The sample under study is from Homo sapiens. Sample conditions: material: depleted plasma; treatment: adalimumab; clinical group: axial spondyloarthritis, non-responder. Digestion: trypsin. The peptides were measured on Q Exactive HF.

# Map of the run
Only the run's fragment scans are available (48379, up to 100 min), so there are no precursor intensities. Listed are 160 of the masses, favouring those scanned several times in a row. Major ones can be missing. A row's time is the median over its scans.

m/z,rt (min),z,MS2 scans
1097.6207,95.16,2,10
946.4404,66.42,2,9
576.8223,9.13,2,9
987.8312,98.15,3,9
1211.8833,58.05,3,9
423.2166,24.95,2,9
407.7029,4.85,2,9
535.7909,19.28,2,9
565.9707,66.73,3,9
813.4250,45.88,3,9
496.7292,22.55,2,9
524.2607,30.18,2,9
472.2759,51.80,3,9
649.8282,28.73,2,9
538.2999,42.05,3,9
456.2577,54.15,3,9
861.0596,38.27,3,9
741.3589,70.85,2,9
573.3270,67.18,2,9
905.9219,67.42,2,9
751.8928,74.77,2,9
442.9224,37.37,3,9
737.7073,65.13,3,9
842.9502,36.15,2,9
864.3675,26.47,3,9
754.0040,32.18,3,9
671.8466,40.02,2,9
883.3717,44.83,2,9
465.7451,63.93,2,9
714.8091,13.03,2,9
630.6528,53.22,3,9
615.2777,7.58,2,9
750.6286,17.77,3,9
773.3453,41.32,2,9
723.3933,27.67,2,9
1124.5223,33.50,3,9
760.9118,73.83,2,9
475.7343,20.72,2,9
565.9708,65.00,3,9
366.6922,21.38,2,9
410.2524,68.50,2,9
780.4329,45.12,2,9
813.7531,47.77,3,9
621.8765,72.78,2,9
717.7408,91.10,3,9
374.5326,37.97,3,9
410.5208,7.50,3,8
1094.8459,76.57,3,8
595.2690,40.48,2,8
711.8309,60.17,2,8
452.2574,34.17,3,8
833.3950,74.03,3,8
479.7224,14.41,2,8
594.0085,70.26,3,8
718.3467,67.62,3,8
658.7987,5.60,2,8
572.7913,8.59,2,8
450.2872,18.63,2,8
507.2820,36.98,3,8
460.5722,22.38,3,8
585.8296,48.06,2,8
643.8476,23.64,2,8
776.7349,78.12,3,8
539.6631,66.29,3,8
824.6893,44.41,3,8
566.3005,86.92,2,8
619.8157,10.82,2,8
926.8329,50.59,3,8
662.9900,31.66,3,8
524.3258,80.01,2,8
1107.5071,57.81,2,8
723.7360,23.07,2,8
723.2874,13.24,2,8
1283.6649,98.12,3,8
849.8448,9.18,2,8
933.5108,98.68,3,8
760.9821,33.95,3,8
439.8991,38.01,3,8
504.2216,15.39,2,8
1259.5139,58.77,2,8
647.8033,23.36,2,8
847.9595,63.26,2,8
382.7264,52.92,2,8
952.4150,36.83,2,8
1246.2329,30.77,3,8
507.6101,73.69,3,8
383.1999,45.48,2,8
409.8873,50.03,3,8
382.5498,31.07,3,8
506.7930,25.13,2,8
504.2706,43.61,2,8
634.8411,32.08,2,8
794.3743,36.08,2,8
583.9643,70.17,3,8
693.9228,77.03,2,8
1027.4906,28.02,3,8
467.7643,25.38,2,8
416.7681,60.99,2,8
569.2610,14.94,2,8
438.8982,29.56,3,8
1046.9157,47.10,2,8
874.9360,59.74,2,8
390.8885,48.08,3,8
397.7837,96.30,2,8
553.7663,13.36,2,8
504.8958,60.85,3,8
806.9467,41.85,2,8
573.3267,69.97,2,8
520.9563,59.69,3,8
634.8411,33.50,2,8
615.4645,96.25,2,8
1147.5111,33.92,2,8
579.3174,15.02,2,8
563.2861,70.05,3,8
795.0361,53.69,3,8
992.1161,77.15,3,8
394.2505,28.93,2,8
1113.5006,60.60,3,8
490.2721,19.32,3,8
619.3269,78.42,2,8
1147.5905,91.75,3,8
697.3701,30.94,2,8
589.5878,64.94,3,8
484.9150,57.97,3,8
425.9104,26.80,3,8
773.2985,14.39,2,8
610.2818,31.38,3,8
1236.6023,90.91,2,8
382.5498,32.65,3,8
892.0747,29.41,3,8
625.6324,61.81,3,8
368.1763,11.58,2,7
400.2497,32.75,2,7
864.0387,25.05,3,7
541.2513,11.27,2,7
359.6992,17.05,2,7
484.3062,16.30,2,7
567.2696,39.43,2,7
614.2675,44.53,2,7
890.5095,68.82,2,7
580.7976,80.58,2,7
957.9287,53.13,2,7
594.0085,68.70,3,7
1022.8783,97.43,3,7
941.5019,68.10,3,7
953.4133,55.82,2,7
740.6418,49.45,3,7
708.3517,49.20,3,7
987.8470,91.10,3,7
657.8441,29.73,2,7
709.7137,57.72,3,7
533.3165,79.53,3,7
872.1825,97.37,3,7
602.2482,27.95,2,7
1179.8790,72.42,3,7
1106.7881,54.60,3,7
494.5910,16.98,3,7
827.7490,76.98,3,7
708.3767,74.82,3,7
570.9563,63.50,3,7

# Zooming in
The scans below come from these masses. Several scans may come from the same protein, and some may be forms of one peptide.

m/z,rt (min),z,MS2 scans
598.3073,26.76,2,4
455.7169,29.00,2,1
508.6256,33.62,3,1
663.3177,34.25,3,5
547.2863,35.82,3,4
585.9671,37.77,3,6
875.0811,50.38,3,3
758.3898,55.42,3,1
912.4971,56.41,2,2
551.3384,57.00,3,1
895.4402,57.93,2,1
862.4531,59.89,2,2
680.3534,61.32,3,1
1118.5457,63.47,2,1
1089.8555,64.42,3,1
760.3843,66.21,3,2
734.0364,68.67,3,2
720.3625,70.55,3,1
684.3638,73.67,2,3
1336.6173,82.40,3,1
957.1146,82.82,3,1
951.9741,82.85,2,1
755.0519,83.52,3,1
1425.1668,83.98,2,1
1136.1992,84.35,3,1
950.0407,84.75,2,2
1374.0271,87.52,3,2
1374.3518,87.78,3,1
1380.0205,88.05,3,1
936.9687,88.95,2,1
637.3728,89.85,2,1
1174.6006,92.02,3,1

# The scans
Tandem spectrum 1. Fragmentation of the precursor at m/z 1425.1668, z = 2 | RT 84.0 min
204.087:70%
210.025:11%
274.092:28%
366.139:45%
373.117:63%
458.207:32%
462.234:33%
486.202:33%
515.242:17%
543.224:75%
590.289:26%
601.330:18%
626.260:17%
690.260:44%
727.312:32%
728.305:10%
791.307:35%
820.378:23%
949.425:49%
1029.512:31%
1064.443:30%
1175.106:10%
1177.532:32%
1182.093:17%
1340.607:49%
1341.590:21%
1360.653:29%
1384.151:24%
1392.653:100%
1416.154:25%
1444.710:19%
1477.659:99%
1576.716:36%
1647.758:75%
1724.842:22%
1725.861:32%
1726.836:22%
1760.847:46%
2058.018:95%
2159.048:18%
Peak assignments:
  462.234 y3+ +WEK
  590.289 y4+ +Q
  820.378 y6+ +TE
  949.425 y7+ +E
  1064.443 y8+ +D
  1177.532 y9+ +L
  1340.607 y10+ +Y
  1477.659 y11+ +H
  1576.716 y12+ +V
  1647.758 y13+ +A
  1760.847 y14+ +I
  2058.018 y17+ +PTV
  1029.512 y17++
  2159.048 y18+ +T
  373.117 b3-NH3+
  486.202 b4-NH3+
  543.224 b5-NH3+
  1416.154 precursor-H2O++
Best match: QNM(+15.99)IGMTPTVIAVHYLDETEQWEK - 90%
From: Complement C3 (C3, P01024)

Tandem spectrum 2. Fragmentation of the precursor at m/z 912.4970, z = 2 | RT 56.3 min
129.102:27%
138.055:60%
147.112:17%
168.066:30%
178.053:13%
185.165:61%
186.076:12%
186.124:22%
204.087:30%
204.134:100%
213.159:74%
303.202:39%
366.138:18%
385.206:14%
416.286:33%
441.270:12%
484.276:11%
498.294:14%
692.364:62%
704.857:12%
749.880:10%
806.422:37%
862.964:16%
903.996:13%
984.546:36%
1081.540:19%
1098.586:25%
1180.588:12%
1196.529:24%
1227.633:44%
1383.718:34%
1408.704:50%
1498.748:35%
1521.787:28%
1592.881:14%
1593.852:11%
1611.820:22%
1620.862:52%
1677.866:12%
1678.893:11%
Peak assignments:
  147.112 y1+ +K
  204.134 y2+ +G
  303.202 y3+ +V
  416.286 y4+ +L
  984.546 y9+
  1098.586 y10+ +N
  1227.633 y11+ +Q(+0.98)
  1383.718 y13+ +GV
  692.364 y13++
  1498.748 y14+ +D
  749.880 y14++
  1611.820 y15+ +L
  806.422 y15++
  862.964 y16++ +L
  213.159 b2+ +VL
  441.270 b4+ +LD
  498.294 b5+ +G
  1408.704 b13+
  704.857 b13++
  1521.787 b14+ +L
  1620.862 b15+ +V
  1677.866 b16+ +G
  129.102 y1-H2O+
  186.124 y2-H2O+
  185.165 a2+
  385.206 int. LDGV
Best match: VLLDGVQ(+0.98)NPRAEDLVGK - 98%
From: Complement C3 (C3, P01024)

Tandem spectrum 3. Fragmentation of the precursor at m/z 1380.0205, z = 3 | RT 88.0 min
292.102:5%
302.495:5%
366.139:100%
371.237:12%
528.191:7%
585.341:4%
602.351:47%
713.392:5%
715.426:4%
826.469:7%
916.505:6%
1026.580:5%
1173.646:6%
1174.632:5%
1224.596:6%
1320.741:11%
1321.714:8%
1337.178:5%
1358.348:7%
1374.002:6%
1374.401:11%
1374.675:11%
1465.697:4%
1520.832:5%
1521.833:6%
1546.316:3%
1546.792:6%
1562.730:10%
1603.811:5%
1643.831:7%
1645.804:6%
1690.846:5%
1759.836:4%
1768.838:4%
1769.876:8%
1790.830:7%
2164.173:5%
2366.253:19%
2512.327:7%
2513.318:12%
Peak assignments:
  602.351 y6+
  715.426 y7+ +L
  916.505 y9+ +NS
  1562.730 y14+
  1790.830 y16+ +DI
  1337.178 y24++
  1546.316 y28++
  1690.846 b15+
  1759.836 b16-H2O+
  1358.348 precursor-CH4SO+++
  1374.002 precursor-NH3+++
Best match: NNNEKDM(+15.99)ALTAFVLISLQEAKDIC(+57.02)EEQ(+0.98)VNSLPGSITK isolated at M+1 - 25%; or NNNEKDM(+15.99)ALTAFVLISLQ(+0.98)EAKDIC(+57.02)EEQ(+0.98)VNSLPGSITK - 25%
From: Complement C3 (C3, P01024), if the peptide is right

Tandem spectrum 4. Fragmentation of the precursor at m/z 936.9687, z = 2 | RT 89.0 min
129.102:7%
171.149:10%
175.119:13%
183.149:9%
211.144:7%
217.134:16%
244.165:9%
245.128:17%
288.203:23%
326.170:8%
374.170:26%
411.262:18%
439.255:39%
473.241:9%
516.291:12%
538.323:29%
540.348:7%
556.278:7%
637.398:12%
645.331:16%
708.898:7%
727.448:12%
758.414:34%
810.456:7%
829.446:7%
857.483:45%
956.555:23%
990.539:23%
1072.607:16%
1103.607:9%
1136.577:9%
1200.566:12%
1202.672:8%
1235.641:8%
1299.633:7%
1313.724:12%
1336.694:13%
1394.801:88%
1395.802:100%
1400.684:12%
Peak assignments:
  175.119 y1+ +R
  288.203 y2+ +L
  810.456 y6+
  1200.566 y9+ +M(+15.99)QD
  1299.633 y10+ +V
  1400.684 y11+ +T
  245.128 b2+ +PF
  374.170 b3+ +E
  473.241 b4+ +V
  1136.577 y9-CH4SO+
  1235.641 y10-CH4SO+
  1336.694 y11-CH4SO+
  556.278 b5-H2O+
  217.134 a2+
Best match: PFEVTVM(+15.99)QDFFIDLR - 99%
From: Complement C3 (C3, P01024)

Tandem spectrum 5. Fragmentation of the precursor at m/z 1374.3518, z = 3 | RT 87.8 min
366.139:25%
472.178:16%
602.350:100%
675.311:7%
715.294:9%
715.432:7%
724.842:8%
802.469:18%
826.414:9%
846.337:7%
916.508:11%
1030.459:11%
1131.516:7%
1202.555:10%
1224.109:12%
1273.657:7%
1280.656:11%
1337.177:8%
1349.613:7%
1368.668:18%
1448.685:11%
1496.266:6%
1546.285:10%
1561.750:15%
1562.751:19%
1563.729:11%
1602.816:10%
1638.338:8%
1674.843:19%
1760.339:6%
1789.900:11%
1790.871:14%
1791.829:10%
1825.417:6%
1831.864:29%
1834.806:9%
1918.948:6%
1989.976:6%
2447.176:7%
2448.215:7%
Peak assignments:
  602.350 y6+
  715.432 y7+ +L
  802.469 y8+ +S
  916.508 y9+ +N
  1273.657 y12+ +EQ(+0.98)V
  1562.751 y14+ +C(+57.02)E
  1790.871 y16+ +DI
  1918.948 y17+ +K
  1989.976 y18+ +A
  2447.176 y22+
  1224.109 y22++
  1280.656 y23++ +I
  1337.177 y24++ +L
  1546.285 y28++
  1602.816 y29++ +L
  1638.338 y30++ +A
  1825.417 y33++ +KDM
  472.178 b4+
  715.294 b6+ +KD
  846.337 b7+ +M
  1030.459 b9+ +AL
  1131.516 b10+ +T
  1202.555 b11+ +A
  1349.613 b12+ +F
  675.311 b12++
  1448.685 b13+ +V
  724.842 b13++
  1561.750 b14+ +L
  1674.843 b15+ +I
  1760.339 b31++
  1368.668 precursor-NH3+++
Best match: NNNEKDMALTAFVLISLQEAKDIC(+57.02)EEQ(+0.98)VNSLPGSITK - 85%; or NNNEKDMALTAFVLISLQEAKDIC(+57.02)EEQVN(+0.98)SLPGSITK - 10%
From: Complement C3 (C3, P01024)

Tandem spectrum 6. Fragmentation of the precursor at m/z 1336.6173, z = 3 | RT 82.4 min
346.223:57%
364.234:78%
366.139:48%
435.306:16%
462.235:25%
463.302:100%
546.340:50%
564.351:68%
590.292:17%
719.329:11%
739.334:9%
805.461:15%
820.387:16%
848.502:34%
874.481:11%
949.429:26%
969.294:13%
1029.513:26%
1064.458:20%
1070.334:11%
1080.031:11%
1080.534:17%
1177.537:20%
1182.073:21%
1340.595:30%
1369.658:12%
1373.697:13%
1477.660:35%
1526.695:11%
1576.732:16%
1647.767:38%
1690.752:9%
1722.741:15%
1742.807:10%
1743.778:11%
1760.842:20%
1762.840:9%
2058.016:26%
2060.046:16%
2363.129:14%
Against scan 1, this peptide measures about 1158.51 Da heavier. The peaks in common include that scan's y9+, y10+, y11+, y12+, y13+, y14+, y17+ and y17++.
Peak assignments:
  462.235 y3+ +WEK
  590.292 y4+ +Q
  719.329 y5+ +E
  820.387 y6+ +T
  949.429 y7+ +E
  1064.458 y8+ +D
  1177.537 y9+ +L
  1340.595 y10+ +Y
  1477.660 y11+ +H
  739.334 y11++
  1576.732 y12+ +V
  1647.767 y13+ +A
  1760.842 y14+ +I
  2058.016 y17+ +PTV
  1029.513 y17++
  1080.031 y18++ +T
  1722.741 y30++
  364.234 b3+ +HLI
  463.302 b4+ +V
  564.351 b5+ +T
  805.461 b8+ +PSG
  346.223 b3-H2O+
  546.340 b5-H2O+
  435.306 a4+
  1080.534 y18++ isotope
Best match: HLIVTPSGC(+57.02)GEQNMIGMTPTVIAVHYLDETEQWEK with an aluminium ion in place of three protons (+23.958 Da) (unlocalised) - 90%
From: Complement C3 (C3, P01024)

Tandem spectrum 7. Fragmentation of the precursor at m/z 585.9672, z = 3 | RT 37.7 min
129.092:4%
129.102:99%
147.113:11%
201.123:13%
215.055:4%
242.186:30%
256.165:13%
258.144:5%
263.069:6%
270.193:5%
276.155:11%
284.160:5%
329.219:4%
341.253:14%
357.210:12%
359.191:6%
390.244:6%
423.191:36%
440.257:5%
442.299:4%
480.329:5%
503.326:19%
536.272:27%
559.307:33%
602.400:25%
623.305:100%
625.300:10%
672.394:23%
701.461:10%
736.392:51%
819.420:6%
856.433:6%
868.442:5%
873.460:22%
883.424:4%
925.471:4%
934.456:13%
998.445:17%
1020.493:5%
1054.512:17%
Peak assignments:
  147.113 y1+ +K
  276.155 y2+ +E
  423.191 y3+ +M(+15.99)
  536.272 y4+ +I
  623.305 y5+ +S
  736.392 y6+ +L
  883.424 y7+ +M(+15.99)
  998.445 y8+ +D
  242.186 b2+ +IK
  341.253 b3+ +V
  442.299 b4+ +T
  873.460 b8+
  1020.493 b9+ +M(+15.99)
  129.102 y1-H2O+
  258.144 y2-H2O+
  359.191 y3-CH4SO+
  559.307 y5-CH4SO+
  672.394 y6-CH4SO+
  819.420 y7-CH4SO+
  934.456 y8-CH4SO+
  856.433 b8-NH3+
  201.123 int. VT
  263.069 int. DM(+15.99)
  329.219 int. KVT
Best match: IKVTTSQDM(+15.99)LSIM(+15.99)EK - 99%
From: Plasma protease C1 inhibitor (SERPING1, P05155)
Probable second peptide in the scan: RIPIEDGSGEVVLSRK/3 at m/z 585.66, with b2+ 270.193, y3+ 390.244, b4+ 480.329, y4+ 503.326, y5+ 602.400, y6+ 701.461, b9+ 925.471, b10+ 1054.512

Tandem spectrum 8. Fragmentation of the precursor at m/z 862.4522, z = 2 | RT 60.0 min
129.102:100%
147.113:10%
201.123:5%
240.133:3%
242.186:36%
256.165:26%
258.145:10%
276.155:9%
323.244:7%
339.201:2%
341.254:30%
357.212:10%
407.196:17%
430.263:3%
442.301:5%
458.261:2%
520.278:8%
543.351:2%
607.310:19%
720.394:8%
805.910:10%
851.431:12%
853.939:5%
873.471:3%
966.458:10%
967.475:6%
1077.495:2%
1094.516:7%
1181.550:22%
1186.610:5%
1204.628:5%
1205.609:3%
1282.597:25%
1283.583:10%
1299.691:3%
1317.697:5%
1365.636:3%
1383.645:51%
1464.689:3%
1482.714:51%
Relative to scan 7, the neutral mass is about 31.99 Da lighter. Shared peaks include that scan's b2+, b3+, b4+, b8+, y1+ and y2+. Moved by the same mass: that scan's y7+ to 851.431, y8+ to 966.458.
Peak assignments:
  147.113 y1+ +K
  276.155 y2+ +E
  407.196 y3+ +M
  520.278 y4+ +I
  607.310 y5+ +S
  720.394 y6+ +L
  851.431 y7+ +M
  966.458 y8+ +D
  1094.516 y9+ +Q
  1181.550 y10+ +S
  1282.597 y11+ +T
  1383.645 y12+ +T
  1482.714 y13+ +V
  805.910 y14++ +K
  242.186 b2+ +IK
  341.254 b3+ +V
  442.301 b4+ +T
  543.351 b5+ +T
  873.471 b8+ +SQD
  1204.628 b11+ +MLS
  1317.697 b12+ +I
  129.102 y1-H2O+
  258.145 y2-H2O+
  1077.495 y9-NH3+
  1365.636 y12-H2O+
  323.244 b3-H2O+
  1186.610 b11-H2O+
  1299.691 b12-H2O+
  853.939 precursor-NH3++
  201.123 int. VT
  430.263 int. KVTT
Best match: IKVTTSQDMLSIMEK - 99%
From: Plasma protease C1 inhibitor (SERPING1, P05155)

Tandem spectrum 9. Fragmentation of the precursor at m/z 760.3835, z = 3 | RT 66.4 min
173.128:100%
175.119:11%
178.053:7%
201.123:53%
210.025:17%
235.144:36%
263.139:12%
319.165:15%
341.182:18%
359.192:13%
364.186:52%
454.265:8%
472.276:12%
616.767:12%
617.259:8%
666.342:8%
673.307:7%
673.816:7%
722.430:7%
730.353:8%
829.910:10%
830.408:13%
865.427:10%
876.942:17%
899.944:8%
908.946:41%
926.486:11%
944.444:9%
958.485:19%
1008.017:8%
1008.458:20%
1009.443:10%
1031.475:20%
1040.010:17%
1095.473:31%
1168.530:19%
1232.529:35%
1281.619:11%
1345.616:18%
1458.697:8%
Peak assignments:
  175.119 y1+ +R
  1095.473 y10+
  1232.529 y11+ +H
  616.767 y11++
  1345.616 y12+ +L
  673.307 y12++
  1458.697 y13+ +I
  829.910 y15++ +TV
  865.427 y16++ +A
  908.946 y17++ +S
  958.485 y18++ +V
  1040.010 y19++ +Y
  201.123 b2+ +SL
  364.186 b3+ +Y
  944.444 y9-CH4SO+
  1031.475 y10-CH4SO+
  1168.530 y11-CH4SO+
  1281.619 y12-CH4SO+
  876.942 y17-CH4SO++
  899.944 y17-H2O++
  926.486 y18-CH4SO++
  1008.017 y19-CH4SO++
  830.408 b16-H2O++
  173.128 a2+
  235.144 int. YV-CO
  263.139 int. YV
  359.192 int. VSAT
Best match: SLYVSATVILHSGSDM(+15.99)VQAER - 99%
From: Complement C3 (C3, P01024)

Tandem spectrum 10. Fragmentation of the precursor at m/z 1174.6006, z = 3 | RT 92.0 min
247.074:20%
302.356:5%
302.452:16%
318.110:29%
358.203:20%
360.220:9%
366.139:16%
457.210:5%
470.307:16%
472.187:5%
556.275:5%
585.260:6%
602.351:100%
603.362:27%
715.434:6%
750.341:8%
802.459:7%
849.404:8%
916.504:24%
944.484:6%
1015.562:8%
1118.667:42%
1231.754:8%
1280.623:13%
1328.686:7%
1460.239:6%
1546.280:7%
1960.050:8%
Peak assignments:
  602.351 y6+
  715.434 y7+ +L
  802.459 y8+ +S
  916.504 y9+ +N
  1015.562 y10+ +V
  1280.623 y23++
  1460.239 y26++ +FVL
  1546.280 y28++ +TA
  247.074 b2+ +DM
  318.110 b3+ +A
  750.341 b7+
  849.404 b8+ +V
  1960.050 b18+
  1328.686 y24-NH3++
  585.260 b6-H2O+
  944.484 b9-H2O+
Best match: DMALTAFVLISLQEAKDIC(+57.02)EEQ(+0.98)VNSLPGSITK - 40%; or DMALTAFVLISLQ(+0.98)EAKDIC(+57.02)EEQVNSLPGSITK - 40%
From: Complement C3 (C3, P01024), if the peptide is right

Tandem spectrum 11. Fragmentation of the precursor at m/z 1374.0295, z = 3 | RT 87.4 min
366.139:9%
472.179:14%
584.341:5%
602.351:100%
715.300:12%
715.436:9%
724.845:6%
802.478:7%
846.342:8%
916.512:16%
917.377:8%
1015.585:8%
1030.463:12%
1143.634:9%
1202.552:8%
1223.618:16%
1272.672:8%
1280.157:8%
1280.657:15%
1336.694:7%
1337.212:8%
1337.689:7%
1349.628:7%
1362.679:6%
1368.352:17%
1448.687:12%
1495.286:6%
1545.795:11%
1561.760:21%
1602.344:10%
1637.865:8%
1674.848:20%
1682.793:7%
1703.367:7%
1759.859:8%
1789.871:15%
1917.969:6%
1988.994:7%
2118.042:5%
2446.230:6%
Compared with scan 5, this peptide measures about 0.97 Da lighter. Recurring here: that scan's b12+, b13+, b13++, b14+, b15+, y6+, y7+ and y9+. Moved by the same mass, divided by the ion's charge: that scan's b31++ to 1759.859, y12+ to 1272.672, y16+ to 1789.871, y17+ to 1917.969, y18+ to 1988.994.
Peak assignments:
  602.351 y6+
  715.436 y7+ +L
  916.512 y9+ +NS
  1015.585 y10+ +V
  1143.634 y11+ +Q
  1272.672 y12+ +E
  1789.871 y16+
  1917.969 y17+ +K
  1988.994 y18+ +A
  2118.042 y19+ +E
  1336.694 y24++
  1495.286 y27++ +AFV
  1545.795 y28++ +T
  1602.344 y29++ +L
  1637.865 y30++ +A
  1703.367 y31++ +M
  472.179 b4+
  715.300 b6+ +KD
  846.342 b7+ +M
  917.377 b8+ +A
  1030.463 b9+ +L
  1202.552 b11+ +TA
  1349.628 b12+ +F
  1448.687 b13+ +V
  724.845 b13++
  1561.760 b14+ +L
  1674.848 b15+ +I
  2446.230 b22+
  1223.618 b22++
  1280.157 b23++ +I
  1759.859 b31++
  584.341 y6-H2O+
  1368.352 precursor-NH3+++
  1280.657 b23++ isotope
Best match: NNNEKDMALTAFVLISLQEAKDIC(+57.02)EEQVNSLPGSITK - 99%
From: Complement C3 (C3, P01024)

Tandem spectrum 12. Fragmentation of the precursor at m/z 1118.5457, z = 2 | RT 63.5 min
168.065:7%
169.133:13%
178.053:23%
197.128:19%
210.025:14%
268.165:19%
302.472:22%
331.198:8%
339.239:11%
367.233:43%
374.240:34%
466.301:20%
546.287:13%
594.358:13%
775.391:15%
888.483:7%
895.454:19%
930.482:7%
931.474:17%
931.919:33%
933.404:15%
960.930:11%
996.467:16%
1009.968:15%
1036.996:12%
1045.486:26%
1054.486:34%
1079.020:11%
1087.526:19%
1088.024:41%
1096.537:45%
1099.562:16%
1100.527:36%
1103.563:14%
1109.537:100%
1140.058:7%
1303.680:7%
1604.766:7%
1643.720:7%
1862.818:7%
Peak assignments:
  374.240 y4+
  546.287 y6+ +GD
  775.391 y8+ +TQ
  888.483 y9+ +L
  1103.563 y11+ +QS
  1303.680 y13+ +TV
  197.128 b2+ +VP
  367.233 b4+ +VA
  466.301 b5+ +V
  594.358 b6+ +Q
  933.404 b9+ +GED(+37.96)
  169.133 a2+
  339.239 a4+
  1109.537 precursor-H2O++
  268.165 int. PVA
Best match: VPVAVQGEDTVQSLTQGDGVAK with a potassium ion in place of a proton (+37.956 Da); the site is not settled - 40%
From: Complement C3 (C3, P01024), if the peptide is right

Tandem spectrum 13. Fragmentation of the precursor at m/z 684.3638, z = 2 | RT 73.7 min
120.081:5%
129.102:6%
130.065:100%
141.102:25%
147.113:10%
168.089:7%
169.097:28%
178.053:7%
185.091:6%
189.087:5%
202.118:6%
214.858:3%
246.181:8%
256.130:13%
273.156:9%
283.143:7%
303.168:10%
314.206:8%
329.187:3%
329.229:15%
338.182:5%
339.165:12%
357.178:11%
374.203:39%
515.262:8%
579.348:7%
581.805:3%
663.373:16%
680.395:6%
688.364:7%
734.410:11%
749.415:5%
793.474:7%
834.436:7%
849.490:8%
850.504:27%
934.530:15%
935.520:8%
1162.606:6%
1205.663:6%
Peak assignments:
  147.113 y1+ +K
  246.181 y2+ +V
  579.348 y5+ +AYV
  680.395 y6+ +T
  793.474 y7+ +L
  169.097 b2+ +AP
  256.130 b3+ +S
  357.178 b4+ +T
  129.102 y1-H2O+
  663.373 y6-NH3+
  339.165 b4-H2O+
  141.102 a2+
Best match: APSTW(+31.99)LTAYVVK - 90%
From: Complement C3 (C3, P01024)

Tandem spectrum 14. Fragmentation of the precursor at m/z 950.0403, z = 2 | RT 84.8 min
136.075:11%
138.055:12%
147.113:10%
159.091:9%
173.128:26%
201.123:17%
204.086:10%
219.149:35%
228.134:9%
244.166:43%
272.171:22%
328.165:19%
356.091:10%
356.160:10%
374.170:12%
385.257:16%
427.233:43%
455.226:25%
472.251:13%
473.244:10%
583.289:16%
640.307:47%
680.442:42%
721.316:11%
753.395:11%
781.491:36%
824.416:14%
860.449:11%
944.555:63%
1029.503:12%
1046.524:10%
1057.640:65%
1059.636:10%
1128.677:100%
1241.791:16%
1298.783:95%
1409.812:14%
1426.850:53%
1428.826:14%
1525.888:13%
Peak assignments:
  272.171 y2+ +PR
  385.257 y3+ +L
  680.442 y6+ +PVV
  781.491 y7+ +T
  944.555 y8+ +Y
  1057.640 y9+ +L
  1128.677 y10+ +A
  1298.783 y12+ +GL
  1426.850 y13+ +Q
  374.170 b3+ +Q(+0.98)PF
  473.244 b4+ +V
  1409.812 y13-NH3+
  356.160 b3-H2O+
  455.226 b4-H2O+
  583.289 b5-H2O+
  640.307 b6-H2O+
  753.395 b7-H2O+
  228.134 int. VQ
  136.075 imm(Y)
Best match: Q(+0.98)PFVQGLALYTPVVLPR - 98%
From: Angiotensinogen (AGT, P01019)

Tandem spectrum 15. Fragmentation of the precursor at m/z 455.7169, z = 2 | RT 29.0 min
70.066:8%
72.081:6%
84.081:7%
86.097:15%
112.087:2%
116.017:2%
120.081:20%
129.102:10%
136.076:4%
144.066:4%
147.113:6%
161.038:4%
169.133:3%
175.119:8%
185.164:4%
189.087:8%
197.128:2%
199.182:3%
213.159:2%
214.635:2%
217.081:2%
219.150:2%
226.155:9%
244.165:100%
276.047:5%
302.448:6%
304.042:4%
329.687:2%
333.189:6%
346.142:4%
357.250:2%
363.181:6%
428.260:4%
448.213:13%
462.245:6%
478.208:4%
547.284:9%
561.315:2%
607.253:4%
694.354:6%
Peak assignments:
  175.119 y1+ +R
  333.189 y3+ +AS
  448.213 y4+ +N(+0.98)
  547.284 y5+ +V
  694.354 y6+ +F
  217.081 b2+ +DT
  346.142 b3-H2O+
  189.087 a2+
  72.081 imm(V)
  112.087 imm(R-NH3)
  120.081 imm(F)
Best match: DTFVN(+0.98)ASR - 99%
From: Plasma protease C1 inhibitor (SERPING1, P05155)

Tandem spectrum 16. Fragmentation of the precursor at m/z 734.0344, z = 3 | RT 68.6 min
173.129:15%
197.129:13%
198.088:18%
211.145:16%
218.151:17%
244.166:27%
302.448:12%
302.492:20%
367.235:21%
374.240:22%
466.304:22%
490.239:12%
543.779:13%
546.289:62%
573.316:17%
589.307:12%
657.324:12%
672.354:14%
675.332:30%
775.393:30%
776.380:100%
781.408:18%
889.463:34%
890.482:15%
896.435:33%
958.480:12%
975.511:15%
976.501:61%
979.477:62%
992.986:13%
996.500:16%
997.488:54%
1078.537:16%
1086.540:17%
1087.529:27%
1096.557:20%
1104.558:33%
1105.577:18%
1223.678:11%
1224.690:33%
Peak assignments:
  218.151 y2+ +AK
  374.240 y4+ +GV
  546.289 y6+ +GD
  675.332 y7+ +Q(+0.98)
  776.380 y8+ +T
  889.463 y9+ +L
  976.501 y10+ +S
  1104.558 y11+ +Q
  197.129 b2+ +VP
  367.235 b4+ +VA
  466.304 b5+ +V
  781.408 b8+ +Q(+0.98)GE
  896.435 b9+ +D
  997.488 b10+ +T
  1096.557 b11+ +V
  657.324 y7-H2O+
  958.480 y10-H2O+
  1086.540 y11-H2O+
  1087.529 y11-NH3+
  543.779 y11-H2O++
  979.477 b10-H2O+
  1078.537 b11-H2O+
Best match: VPVAVQ(+0.98)GEDTVQSLTQ(+0.98)GDGVAK - 90%
From: Complement C3 (C3, P01024)

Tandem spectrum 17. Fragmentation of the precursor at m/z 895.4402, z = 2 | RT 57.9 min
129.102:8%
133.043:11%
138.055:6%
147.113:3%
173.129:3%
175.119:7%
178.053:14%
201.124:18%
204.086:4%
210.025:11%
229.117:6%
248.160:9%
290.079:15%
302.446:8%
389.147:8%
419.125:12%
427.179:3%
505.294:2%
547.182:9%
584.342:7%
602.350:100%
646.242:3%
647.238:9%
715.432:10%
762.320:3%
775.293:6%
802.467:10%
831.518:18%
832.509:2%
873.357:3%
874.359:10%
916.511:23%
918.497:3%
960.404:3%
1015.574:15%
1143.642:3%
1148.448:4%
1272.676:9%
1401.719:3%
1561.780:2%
Against scan 11, the neutral mass is about 2330.20 Da lighter. Shared peaks include scan 11's y6+, y7+, y9+, y10+, y11+ and y12+.
Peak assignments:
  147.113 y1+ +K
  248.160 y2+ +T
  505.294 y5+ +GSI
  602.350 y6+ +P
  715.432 y7+ +L
  802.467 y8+ +S
  916.511 y9+ +N
  1015.574 y10+ +V
  1143.642 y11+ +Q
  1272.676 y12+ +E
  1401.719 y13+ +E
  229.117 b2+ +DI
  389.147 b3+ +C(+57.02)
  647.238 b5+ +EE
  775.293 b6+ +Q
  874.359 b7+ +V
  129.102 y1-H2O+
  584.342 y6-H2O+
  201.124 a2+
  290.079 int. C(+57.02)E
  419.125 int. C(+57.02)EE
  547.182 int. C(+57.02)EEQ
  133.043 imm(C(cam))
Best match: DIC(+57.02)EEQVNSLPGSITK - 90%
From: Complement C3 (C3, P01024)

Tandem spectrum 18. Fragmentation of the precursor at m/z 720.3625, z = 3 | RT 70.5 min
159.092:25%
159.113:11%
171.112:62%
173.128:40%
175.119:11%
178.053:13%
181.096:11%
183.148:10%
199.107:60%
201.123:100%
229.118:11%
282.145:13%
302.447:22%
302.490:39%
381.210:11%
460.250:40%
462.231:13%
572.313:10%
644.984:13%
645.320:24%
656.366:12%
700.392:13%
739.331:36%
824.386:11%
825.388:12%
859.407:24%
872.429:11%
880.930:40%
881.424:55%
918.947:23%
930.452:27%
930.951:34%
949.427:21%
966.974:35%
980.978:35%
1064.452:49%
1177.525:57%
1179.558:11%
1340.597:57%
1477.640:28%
Against scan 1, the neutral mass is about 690.25 Da lighter. Recurring here: that scan's y3+, y7+, y8+, y9+, y10+ and y11+.
Peak assignments:
  462.231 y3+ +WEK
  949.427 y7+
  1064.452 y8+ +D
  1177.525 y9+ +L
  1340.597 y10+ +Y
  1477.640 y11+ +H
  739.331 y11++
  824.386 y13++ +AV
  880.930 y14++ +I
  930.452 y15++ +V
  980.978 y16++ +T
  199.107 b2+ +TP
  872.429 y14-NH3++
  181.096 b2-H2O+
  282.145 b3-H2O+
  381.210 b4-H2O+
  171.112 a2+
  173.128 int. TV-CO
  201.123 int. TV
  229.118 int. LD
  159.092 imm(W)
  881.424 y14++ isotope
  930.951 y15++ isotope
Best match: TPTVIAVHYLDETEQWEK - 99%
From: Complement C3 (C3, P01024)

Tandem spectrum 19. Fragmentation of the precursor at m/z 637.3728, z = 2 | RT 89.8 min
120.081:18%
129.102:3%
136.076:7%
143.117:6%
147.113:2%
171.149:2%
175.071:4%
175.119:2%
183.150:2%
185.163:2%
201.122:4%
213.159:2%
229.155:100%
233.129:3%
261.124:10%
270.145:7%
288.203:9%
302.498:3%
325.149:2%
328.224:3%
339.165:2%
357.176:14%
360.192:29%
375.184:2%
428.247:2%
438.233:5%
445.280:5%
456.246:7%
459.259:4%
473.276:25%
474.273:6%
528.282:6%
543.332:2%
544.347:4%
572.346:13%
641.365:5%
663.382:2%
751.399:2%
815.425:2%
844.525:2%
Peak assignments:
  229.155 y2+ +PL
  328.224 y3+ +V
  175.071 b2+ +SS
  375.184 b4+ +LS
  270.145 b3-H2O+
  357.176 b4-H2O+
  456.246 b5-H2O+
  815.425 b8-H2O+
  185.163 int. VI-CO
  201.122 int. SL
  213.159 int. VI
  233.129 int. PY-CO
  261.124 int. PY
  360.192 int. VPY
  459.259 int. VPYV
  473.276 int. PYVI
  572.346 int. PYVIV
  136.076 imm(Y)
Best match: SSLSVPYVIVPL - 75%
From: Complement C3 (C3, P01024), if the peptide is right

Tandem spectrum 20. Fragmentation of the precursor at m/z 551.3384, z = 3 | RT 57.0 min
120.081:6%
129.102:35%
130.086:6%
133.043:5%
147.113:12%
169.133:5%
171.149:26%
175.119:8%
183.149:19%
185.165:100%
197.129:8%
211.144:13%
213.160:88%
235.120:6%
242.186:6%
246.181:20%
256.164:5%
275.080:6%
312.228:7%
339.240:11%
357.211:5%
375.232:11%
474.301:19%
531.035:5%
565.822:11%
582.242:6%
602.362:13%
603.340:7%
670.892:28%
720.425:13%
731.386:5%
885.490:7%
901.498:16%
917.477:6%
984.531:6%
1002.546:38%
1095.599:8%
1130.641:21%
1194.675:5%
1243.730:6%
Peak assignments:
  147.113 y1+ +K
  246.181 y2+ +V
  603.340 y5+ +EVE
  731.386 y6+ +Q
  901.498 y8+ +GL
  1002.546 y9+ +T
  1130.641 y10+ +K
  565.822 y10++
  1243.730 y11+ +L
  670.892 y12++ +P
  720.425 y13++ +V
  213.160 b2+ +VI
  312.228 b3+ +V
  129.102 y1-H2O+
  130.086 y1-NH3+
  357.211 y3-H2O+
  984.531 y9-H2O+
  185.165 a2+
  169.133 int. VP-CO
  183.149 int. PL-CO
  197.129 int. VP
  211.144 int. PL
  242.186 int. LK
  339.240 int. PLK
Best match: VIVPLKTGLQEVEVK - 99%
From: Complement C3 (C3, P01024)

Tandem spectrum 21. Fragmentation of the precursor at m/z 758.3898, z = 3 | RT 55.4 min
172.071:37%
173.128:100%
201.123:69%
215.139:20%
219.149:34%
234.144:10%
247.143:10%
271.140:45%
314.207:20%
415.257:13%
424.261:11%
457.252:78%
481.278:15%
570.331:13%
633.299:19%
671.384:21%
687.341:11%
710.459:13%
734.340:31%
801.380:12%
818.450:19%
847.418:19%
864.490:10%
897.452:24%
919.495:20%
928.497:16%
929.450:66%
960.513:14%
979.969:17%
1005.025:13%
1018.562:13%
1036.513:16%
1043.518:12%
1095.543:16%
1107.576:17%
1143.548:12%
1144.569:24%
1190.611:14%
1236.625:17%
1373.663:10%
Peak assignments:
  457.252 y4+
  570.331 y5+ +I
  671.384 y6+ +T
  818.450 y7+ +F
  919.495 y8+ +T
  1018.562 y9+ +V
  1190.611 y11+ +GN(+0.98)
  929.450 y17++
  979.969 y18++ +T
  1036.513 y19++ +L
  201.123 b2+ +TV
  314.207 b3+ +L
  415.257 b4+ +T
  801.380 b15++
  897.452 y17-CH4SO++
  173.128 a2+
  215.139 int. LT
Best match: TVLTPATNHM(+15.99)GN(+0.98)VTFTIPANR isolated at M+1 - 85%
From: Complement C3 (C3, P01024)

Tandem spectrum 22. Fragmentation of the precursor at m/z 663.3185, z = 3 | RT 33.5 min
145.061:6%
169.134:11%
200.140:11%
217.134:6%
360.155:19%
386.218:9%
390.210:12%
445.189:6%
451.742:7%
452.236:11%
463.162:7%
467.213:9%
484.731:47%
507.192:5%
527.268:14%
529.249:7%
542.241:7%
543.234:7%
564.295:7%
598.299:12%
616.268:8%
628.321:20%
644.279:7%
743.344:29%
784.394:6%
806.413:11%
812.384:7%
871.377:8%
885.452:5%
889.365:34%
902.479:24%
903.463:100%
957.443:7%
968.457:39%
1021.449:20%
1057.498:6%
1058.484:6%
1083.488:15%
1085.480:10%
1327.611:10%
Peak assignments:
  806.413 y7+
  903.463 y8+ +P
  452.236 y8++
  145.061 b2+ +SG
  360.155 b4+ +QS
  889.365 b8+
  445.189 b8++
  1085.480 b10+ +PV
  885.452 y8-H2O+
  1057.498 a10+
Best match: SGQSEDRQ(+0.98)PVPGQQ(+0.98)MTLK - 25%; or SGQSEDRQ(+0.98)PVPGQ(+0.98)QMTLK - 25%; or SGQ(+0.98)SEDRQPVPGQQ(+0.98)MTLK - 10%; or SGQ(+0.98)SEDRQPVPGQ(+0.98)QMTLK - 10%
From: Complement C3 (C3, P01024), if the peptide is right

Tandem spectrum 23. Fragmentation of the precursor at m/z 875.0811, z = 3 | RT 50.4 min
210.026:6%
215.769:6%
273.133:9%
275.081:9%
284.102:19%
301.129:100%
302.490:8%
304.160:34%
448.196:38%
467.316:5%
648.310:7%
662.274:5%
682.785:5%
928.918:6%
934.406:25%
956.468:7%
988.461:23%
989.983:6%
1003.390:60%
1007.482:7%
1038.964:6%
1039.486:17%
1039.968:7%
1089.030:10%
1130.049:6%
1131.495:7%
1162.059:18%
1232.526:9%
Peak assignments:
  304.160 y2+ +ER
  662.274 y5+ +NED
  1003.390 y8+ +PED
  1131.495 y9+ +K
  1232.526 y10+ +T
  988.461 y17++
  1162.059 y20++ +FVT
  301.129 b2+ +YH
  448.196 b3+ +F
  648.310 b5+ +VT
  956.468 y17-CH4SO++
  1130.049 y20-CH4SO++
  273.133 a2+
Best match: YHFVTPLTSM(+15.99)VVTKPEDNEDER - 90%
From: Inter-alpha-trypsin inhibitor heavy chain H3 (ITIH3, Q06033)

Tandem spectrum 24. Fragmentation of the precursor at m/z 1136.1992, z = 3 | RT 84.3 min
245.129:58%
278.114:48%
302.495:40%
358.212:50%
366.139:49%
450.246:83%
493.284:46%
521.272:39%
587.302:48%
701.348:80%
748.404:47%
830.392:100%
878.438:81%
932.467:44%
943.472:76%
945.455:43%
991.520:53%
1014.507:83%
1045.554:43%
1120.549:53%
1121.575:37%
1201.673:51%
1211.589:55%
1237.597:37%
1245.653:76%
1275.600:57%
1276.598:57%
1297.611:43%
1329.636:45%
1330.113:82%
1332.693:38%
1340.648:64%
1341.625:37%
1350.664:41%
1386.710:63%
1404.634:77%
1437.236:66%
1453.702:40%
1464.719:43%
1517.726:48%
Peak assignments:
  450.246 y4+
  587.302 y5+ +H
  701.348 y6+ +N
  830.392 y7+ +E
  943.472 y8+ +L
  1014.507 y9+ +A
  1275.600 y11+ +NM(+15.99)
  1404.634 y12+ +E
  1517.726 y13+ +L
  1330.113 y23++
  245.129 b2+ +FP
  358.212 b3+ +L
  521.272 b4+ +Y
  748.404 b6+ +NL
  1237.597 b11+
  1350.664 b12+ +L
  1211.589 y11-CH4SO+
  991.520 b9-H2O+
  1332.693 b12-H2O+
  493.284 a4+
  278.114 int. YN
  1276.598 y11+ isotope
Best match: FPLYNLGFGNNLN(+0.98)YNFLENM(+15.99)ALENHGFAR - 35%; or FPLYNLGFGNNLNYN(+0.98)FLENM(+15.99)ALENHGFAR - 20%; or FPLYNLGFGNN(+0.98)LNYNFLENM(+15.99)ALENHGFAR - 20%; or FPLYNLGFGN(+0.98)NLNYNFLENM(+15.99)ALENHGFAR - 20%
From: Inter-alpha-trypsin inhibitor heavy chain H3 (ITIH3, Q06033)

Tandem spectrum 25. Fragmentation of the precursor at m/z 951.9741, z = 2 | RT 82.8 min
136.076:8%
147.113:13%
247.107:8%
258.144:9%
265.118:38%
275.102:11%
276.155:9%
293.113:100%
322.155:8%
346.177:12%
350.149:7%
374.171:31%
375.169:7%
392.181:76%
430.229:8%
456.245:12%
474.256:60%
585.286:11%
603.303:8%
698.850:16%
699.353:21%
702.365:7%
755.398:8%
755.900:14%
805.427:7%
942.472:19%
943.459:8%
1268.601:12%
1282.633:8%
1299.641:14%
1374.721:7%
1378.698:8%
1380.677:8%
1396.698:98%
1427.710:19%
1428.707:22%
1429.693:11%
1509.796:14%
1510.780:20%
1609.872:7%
Peak assignments:
  147.113 y1+ +K
  276.155 y2+ +E
  474.256 y4+ +PT
  603.303 y5+ +E
  702.365 y6+ +V
  293.113 b2+ +EY
  392.181 b3+ +V
  1429.693 b12+
  258.144 y2-H2O+
  456.245 y4-H2O+
  585.286 y5-H2O+
  275.102 b2-H2O+
  374.171 b3-H2O+
  1282.633 b11-H2O+
  265.118 a2+
  943.459 precursor-NH3++
  136.076 imm(Y)
Best match: EYVLPSFEVIVEPTEK, carrying an aluminium ion in place of three protons (+23.958 Da) at an undetermined site - 40%
From: Complement C3 (C3, P01024), if the peptide is right

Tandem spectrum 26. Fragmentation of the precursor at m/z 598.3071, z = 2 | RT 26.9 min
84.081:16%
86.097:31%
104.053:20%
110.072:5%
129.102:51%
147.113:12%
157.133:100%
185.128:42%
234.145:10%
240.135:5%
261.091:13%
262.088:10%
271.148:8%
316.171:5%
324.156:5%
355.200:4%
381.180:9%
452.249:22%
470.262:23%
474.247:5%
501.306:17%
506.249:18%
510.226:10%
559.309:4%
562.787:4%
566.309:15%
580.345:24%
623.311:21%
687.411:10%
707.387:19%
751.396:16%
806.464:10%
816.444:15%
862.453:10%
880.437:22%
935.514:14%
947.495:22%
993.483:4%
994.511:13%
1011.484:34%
Peak assignments:
  147.113 y1+ +K
  234.145 y2+ +S
  381.180 y3+ +M(+15.99)
  510.226 y4+ +E
  623.311 y5+ +L
  751.396 y6+ +K
  880.437 y7+ +E
  1011.484 y8+ +M
  506.249 y8++
  562.787 y9++ +I
  185.128 b2+ +AI
  316.171 b3+ +M
  129.102 y1-H2O+
  559.309 y5-CH4SO+
  816.444 y7-CH4SO+
  993.483 y8-H2O+
  474.247 y8-CH4SO++
  157.133 a2+
  566.309 precursor-CH4SO++
  261.091 int. ME
  84.081 imm(K-NH3)
  86.097 imm(L/I)
  104.053 imm(M)
Best match: AIMEKLEM(+15.99)SK - 99%
From: Plasma protease C1 inhibitor (SERPING1, P05155)

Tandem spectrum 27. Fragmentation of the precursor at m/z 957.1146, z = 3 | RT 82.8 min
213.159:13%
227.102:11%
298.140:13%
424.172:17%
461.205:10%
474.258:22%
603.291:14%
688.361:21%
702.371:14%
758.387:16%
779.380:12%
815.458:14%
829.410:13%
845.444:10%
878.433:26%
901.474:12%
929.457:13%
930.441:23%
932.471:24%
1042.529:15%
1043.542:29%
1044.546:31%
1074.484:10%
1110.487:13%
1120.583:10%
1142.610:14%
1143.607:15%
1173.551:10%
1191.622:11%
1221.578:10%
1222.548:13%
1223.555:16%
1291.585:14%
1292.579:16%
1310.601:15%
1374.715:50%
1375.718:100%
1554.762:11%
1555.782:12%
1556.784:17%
Peak assignments: none made
Best match: not identified

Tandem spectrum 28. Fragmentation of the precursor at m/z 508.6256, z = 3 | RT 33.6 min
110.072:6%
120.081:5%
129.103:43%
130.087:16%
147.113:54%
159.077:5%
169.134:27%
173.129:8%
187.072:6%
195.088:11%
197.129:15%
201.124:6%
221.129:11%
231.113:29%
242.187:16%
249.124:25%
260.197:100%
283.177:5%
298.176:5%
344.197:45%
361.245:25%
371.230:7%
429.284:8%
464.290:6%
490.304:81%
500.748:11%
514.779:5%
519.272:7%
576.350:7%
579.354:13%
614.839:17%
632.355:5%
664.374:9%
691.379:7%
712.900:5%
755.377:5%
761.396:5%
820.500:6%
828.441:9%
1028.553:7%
Peak assignments:
  147.113 y1+ +K
  429.284 y4+ +PGK
  576.350 y5+ +F
  691.379 y6+ +D
  828.441 y7+ +H
  1028.553 y9+ +TV
  514.779 y9++
  614.839 y11++ +TV
  664.374 y12++ +V
  712.900 y13++ +P
  197.129 b2+ +VP
  129.103 y1-H2O+
  130.087 y1-NH3+
  579.354 b6-H2O+
  169.134 a2+
  283.177 int. PGK
  298.176 int. PVT
  110.072 imm(H)
  120.081 imm(F)
Best match: VPVTVTVHDFPGKK - 99%
From: Complement C3 (C3, P01024)

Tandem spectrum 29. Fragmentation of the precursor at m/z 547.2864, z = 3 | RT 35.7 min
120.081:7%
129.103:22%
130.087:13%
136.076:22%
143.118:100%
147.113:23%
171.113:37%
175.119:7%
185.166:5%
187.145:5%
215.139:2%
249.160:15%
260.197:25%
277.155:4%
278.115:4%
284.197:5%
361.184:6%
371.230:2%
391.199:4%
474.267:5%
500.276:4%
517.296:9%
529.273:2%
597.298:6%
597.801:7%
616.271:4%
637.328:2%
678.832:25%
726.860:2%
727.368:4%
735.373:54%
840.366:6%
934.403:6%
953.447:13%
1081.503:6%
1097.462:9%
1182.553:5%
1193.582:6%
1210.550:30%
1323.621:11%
Peak assignments:
  147.113 y1+ +K
  260.197 y2+ +L
  517.296 y4+ +QE
  1193.582 y9+
  597.298 y9++
  678.832 y10++ +Y
  735.373 y11++ +L
  171.113 b2+ +AV
  284.197 b3+ +L
  129.103 y1-H2O+
  130.087 y1-NH3+
  371.230 y3-H2O+
  500.276 y4-NH3+
  726.860 y11-NH3++
  143.118 a2+
  249.160 int. LY-CO
  277.155 int. LY
  278.115 int. YN
  391.199 int. LYN
  136.076 imm(Y)
  597.801 y9++ isotope
Best match: AVLYNYRQN(+0.98)QELK - 45%; or AVLYNYRQ(+0.98)NQELK - 35%; or AVLYN(+0.98)YRQNQELK - 15%
From: Complement C3 (C3, P01024)

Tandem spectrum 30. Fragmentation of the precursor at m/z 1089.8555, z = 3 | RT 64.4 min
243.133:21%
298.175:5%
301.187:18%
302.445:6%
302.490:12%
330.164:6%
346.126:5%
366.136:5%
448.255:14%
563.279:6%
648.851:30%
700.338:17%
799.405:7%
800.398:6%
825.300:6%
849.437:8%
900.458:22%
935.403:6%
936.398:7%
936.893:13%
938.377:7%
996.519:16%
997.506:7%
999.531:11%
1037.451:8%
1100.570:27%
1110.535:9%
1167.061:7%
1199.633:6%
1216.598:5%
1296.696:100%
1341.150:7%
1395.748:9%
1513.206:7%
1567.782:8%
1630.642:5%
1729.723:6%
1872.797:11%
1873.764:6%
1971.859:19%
Peak assignments:
  301.187 y3+ +PGK
  448.255 y4+ +F
  563.279 y5+ +D
  700.338 y6+ +H
  799.405 y7+ +V
  900.458 y8+ +T
  999.531 y9+ +V
  1100.570 y10+ +T
  1199.633 y11+ +V
  1296.696 y12+ +P
  648.851 y12++
  1395.748 y13+ +V
  1567.782 y15+ +GD
  1110.535 y21++
  1167.061 y22++ +L
  1216.598 y23++ +V
  1513.206 y28++
  243.133 b2+ +LE
  330.164 b3+ +S
  935.403 b8+
  1872.797 b17+
  936.893 b17++
  1971.859 b18+ +V
  298.175 int. PVT
  346.126 int. ESE
Best match: LESEETM(+15.99)VLEAHDAQ(+0.98)GDVPVTVTVHDFPGK - 85%
From: Complement C3 (C3, P01024)

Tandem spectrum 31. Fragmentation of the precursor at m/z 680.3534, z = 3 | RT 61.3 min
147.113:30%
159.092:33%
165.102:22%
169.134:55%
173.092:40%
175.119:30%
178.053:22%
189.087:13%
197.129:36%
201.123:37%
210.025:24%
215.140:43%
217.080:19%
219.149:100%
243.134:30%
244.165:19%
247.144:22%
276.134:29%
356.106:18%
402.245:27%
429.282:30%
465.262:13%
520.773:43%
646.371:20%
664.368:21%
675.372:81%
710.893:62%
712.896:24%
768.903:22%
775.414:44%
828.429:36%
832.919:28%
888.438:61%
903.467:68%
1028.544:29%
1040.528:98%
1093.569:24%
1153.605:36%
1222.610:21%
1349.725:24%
Peak assignments:
  175.119 y1+ +R
  402.245 y4+ +GGL
  646.371 y6+ +MI
  775.414 y7+ +E
  903.467 y8+ +Q
  1040.528 y9+ +H
  520.773 y9++
  1153.605 y10+ +I
  1349.725 y12+ +PV
  675.372 y12++
  710.893 y13++ +A
  832.919 y15++ +ED
  247.144 b2+ +VF
  888.438 y16-NH3++
  219.149 a2+
  169.134 int. PV-CO
  197.129 int. PV
  276.134 int. FQ
Best match: VFQEDAPVIHQEMIGGLR - 99%
From: Complement C3 (C3, P01024)

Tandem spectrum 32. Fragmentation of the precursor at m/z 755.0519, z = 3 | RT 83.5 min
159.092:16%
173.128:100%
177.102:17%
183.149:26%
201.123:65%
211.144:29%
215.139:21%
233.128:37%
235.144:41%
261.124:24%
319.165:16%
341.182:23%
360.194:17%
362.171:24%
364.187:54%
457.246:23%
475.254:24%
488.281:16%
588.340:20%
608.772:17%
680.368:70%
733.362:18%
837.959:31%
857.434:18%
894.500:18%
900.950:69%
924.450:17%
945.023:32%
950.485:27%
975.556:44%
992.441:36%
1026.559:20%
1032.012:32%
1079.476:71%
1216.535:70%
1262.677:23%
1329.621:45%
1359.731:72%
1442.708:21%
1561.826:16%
Compared with scan 9, this peptide measures about 15.99 Da lighter. Shared peaks include scan 9's b2+ and b3+. Shifted by that mass, divided by the ion's charge: scan 9's y10+ to 1079.476, y11+ to 1216.535, y11++ to 608.772, y12+ to 1329.621, y13+ to 1442.708.
Peak assignments:
  733.362 y6+
  992.441 y9+ +GSD
  1079.476 y10+ +S
  1216.535 y11+ +H
  608.772 y11++
  1329.621 y12+ +L
  1442.708 y13+ +I
  857.434 y16++ +ATV
  900.950 y17++ +S
  950.485 y18++ +V
  1032.012 y19++ +Y
  201.123 b2+ +SL
  364.187 b3+ +Y
  173.128 a2+
Best match: SLYVSATVILHSGSDMVQAER - 99%
From: Complement C3 (C3, P01024)
Probable second peptide in the scan: LPYTIITTPPLKDFSLWEK/3 at m/z 754.75, with b2+ 211.144, b4+ 475.254, b5+ 588.340, y7+ 924.450, y10+ 1262.677, y11+ 1359.731, y13+ 1561.826

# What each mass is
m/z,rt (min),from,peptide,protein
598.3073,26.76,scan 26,AIMEKLEM(+15.99)SK,SERPING1
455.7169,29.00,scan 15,DTFVN(+0.98)ASR,SERPING1
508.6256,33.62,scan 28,VPVTVTVHDFPGKK,C3
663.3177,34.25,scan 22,SGQSEDRQ(+0.98)PVPGQQ(+0.98)MTLK (only a guess),"C3, if the peptide is right"
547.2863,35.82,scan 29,AVLYNYRQN(+0.98)QELK (site uncertain),C3
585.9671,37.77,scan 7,IKVTTSQDM(+15.99)LSIM(+15.99)EK,SERPING1
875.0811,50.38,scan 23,YHFVTPLTSM(+15.99)VVTKPEDNEDER,ITIH3
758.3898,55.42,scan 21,TVLTPATNHM(+15.99)GN(+0.98)VTFTIPANR isolated at M+1,C3
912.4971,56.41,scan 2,VLLDGVQ(+0.98)NPRAEDLVGK,C3
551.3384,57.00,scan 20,VIVPLKTGLQEVEVK,C3
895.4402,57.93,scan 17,DIC(+57.02)EEQVNSLPGSITK,C3
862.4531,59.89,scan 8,IKVTTSQDMLSIMEK,SERPING1
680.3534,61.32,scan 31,VFQEDAPVIHQEMIGGLR,C3
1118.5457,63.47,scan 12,"VPVAVQGEDTVQSLTQGDGVAK plus a potassium ion in place of a proton (+37.956 Da), site not determined (only a guess)","C3, if the peptide is right"
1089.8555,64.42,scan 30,LESEETM(+15.99)VLEAHDAQ(+0.98)GDVPVTVTVHDFPGK,C3
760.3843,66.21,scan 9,SLYVSATVILHSGSDM(+15.99)VQAER,C3
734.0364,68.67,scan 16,VPVAVQ(+0.98)GEDTVQSLTQ(+0.98)GDGVAK,C3
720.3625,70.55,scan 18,TPTVIAVHYLDETEQWEK,C3
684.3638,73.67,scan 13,APSTW(+31.99)LTAYVVK,C3
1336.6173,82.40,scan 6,HLIVTPSGC(+57.02)GEQNMIGMTPTVIAVHYLDETEQWEK with an aluminium ion in place of three protons (+23.958 Da); the site is not settled,C3
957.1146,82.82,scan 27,unknown,-
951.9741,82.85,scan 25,"EYVLPSFEVIVEPTEK and an aluminium ion in place of three protons (+23.958 Da), position not fixed by the fragments (only a guess)","C3, if the peptide is right"
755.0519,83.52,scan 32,SLYVSATVILHSGSDMVQAER,C3
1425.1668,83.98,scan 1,QNM(+15.99)IGMTPTVIAVHYLDETEQWEK,C3
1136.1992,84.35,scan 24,FPLYNLGFGNNLN(+0.98)YNFLENM(+15.99)ALENHGFAR (site uncertain),ITIH3
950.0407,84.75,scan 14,Q(+0.98)PFVQGLALYTPVVLPR,AGT
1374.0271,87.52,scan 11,NNNEKDMALTAFVLISLQEAKDIC(+57.02)EEQVNSLPGSITK,C3
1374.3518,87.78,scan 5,NNNEKDMALTAFVLISLQEAKDIC(+57.02)EEQ(+0.98)VNSLPGSITK (site uncertain),C3
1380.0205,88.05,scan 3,NNNEKDM(+15.99)ALTAFVLISLQEAKDIC(+57.02)EEQ(+0.98)VNSLPGSITK isolated at M+1 (only a guess),"C3, if the peptide is right"
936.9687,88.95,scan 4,PFEVTVM(+15.99)QDFFIDLR,C3
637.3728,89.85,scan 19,SSLSVPYVIVPL (uncertain),"C3, if the peptide is right"
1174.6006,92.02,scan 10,DMALTAFVLISLQEAKDIC(+57.02)EEQ(+0.98)VNSLPGSITK (only a guess),"C3, if the peptide is right"

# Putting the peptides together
- Scans 1, 2, 4, 5, 6, 9, 11, 13, 16, 17, 18, 20, 21, 28, 29, 30, 31 and 32: 16 peptides of Complement C3 (C3, P01024). These scans cover residues 36-66, 74-94, 306-343, 387-408, 820-834, 849-861, 899-913, 1002-1036, 1073-1084 and 1117-1171 of its 1663 residues. Scans 3, 10, 12, 19, 22 and 25 may belong here too.
- Scans 7, 8, 15 and 26: 3 peptides of Plasma protease C1 inhibitor (SERPING1, P05155). These scans cover residues 234-241, 381-390 and 401-415 of its 500 residues.
- Scans 23 and 24: 2 peptides of Inter-alpha-trypsin inhibitor heavy chain H3 (ITIH3, Q06033). These scans cover residues 420-448 and 592-613 of its 890 residues.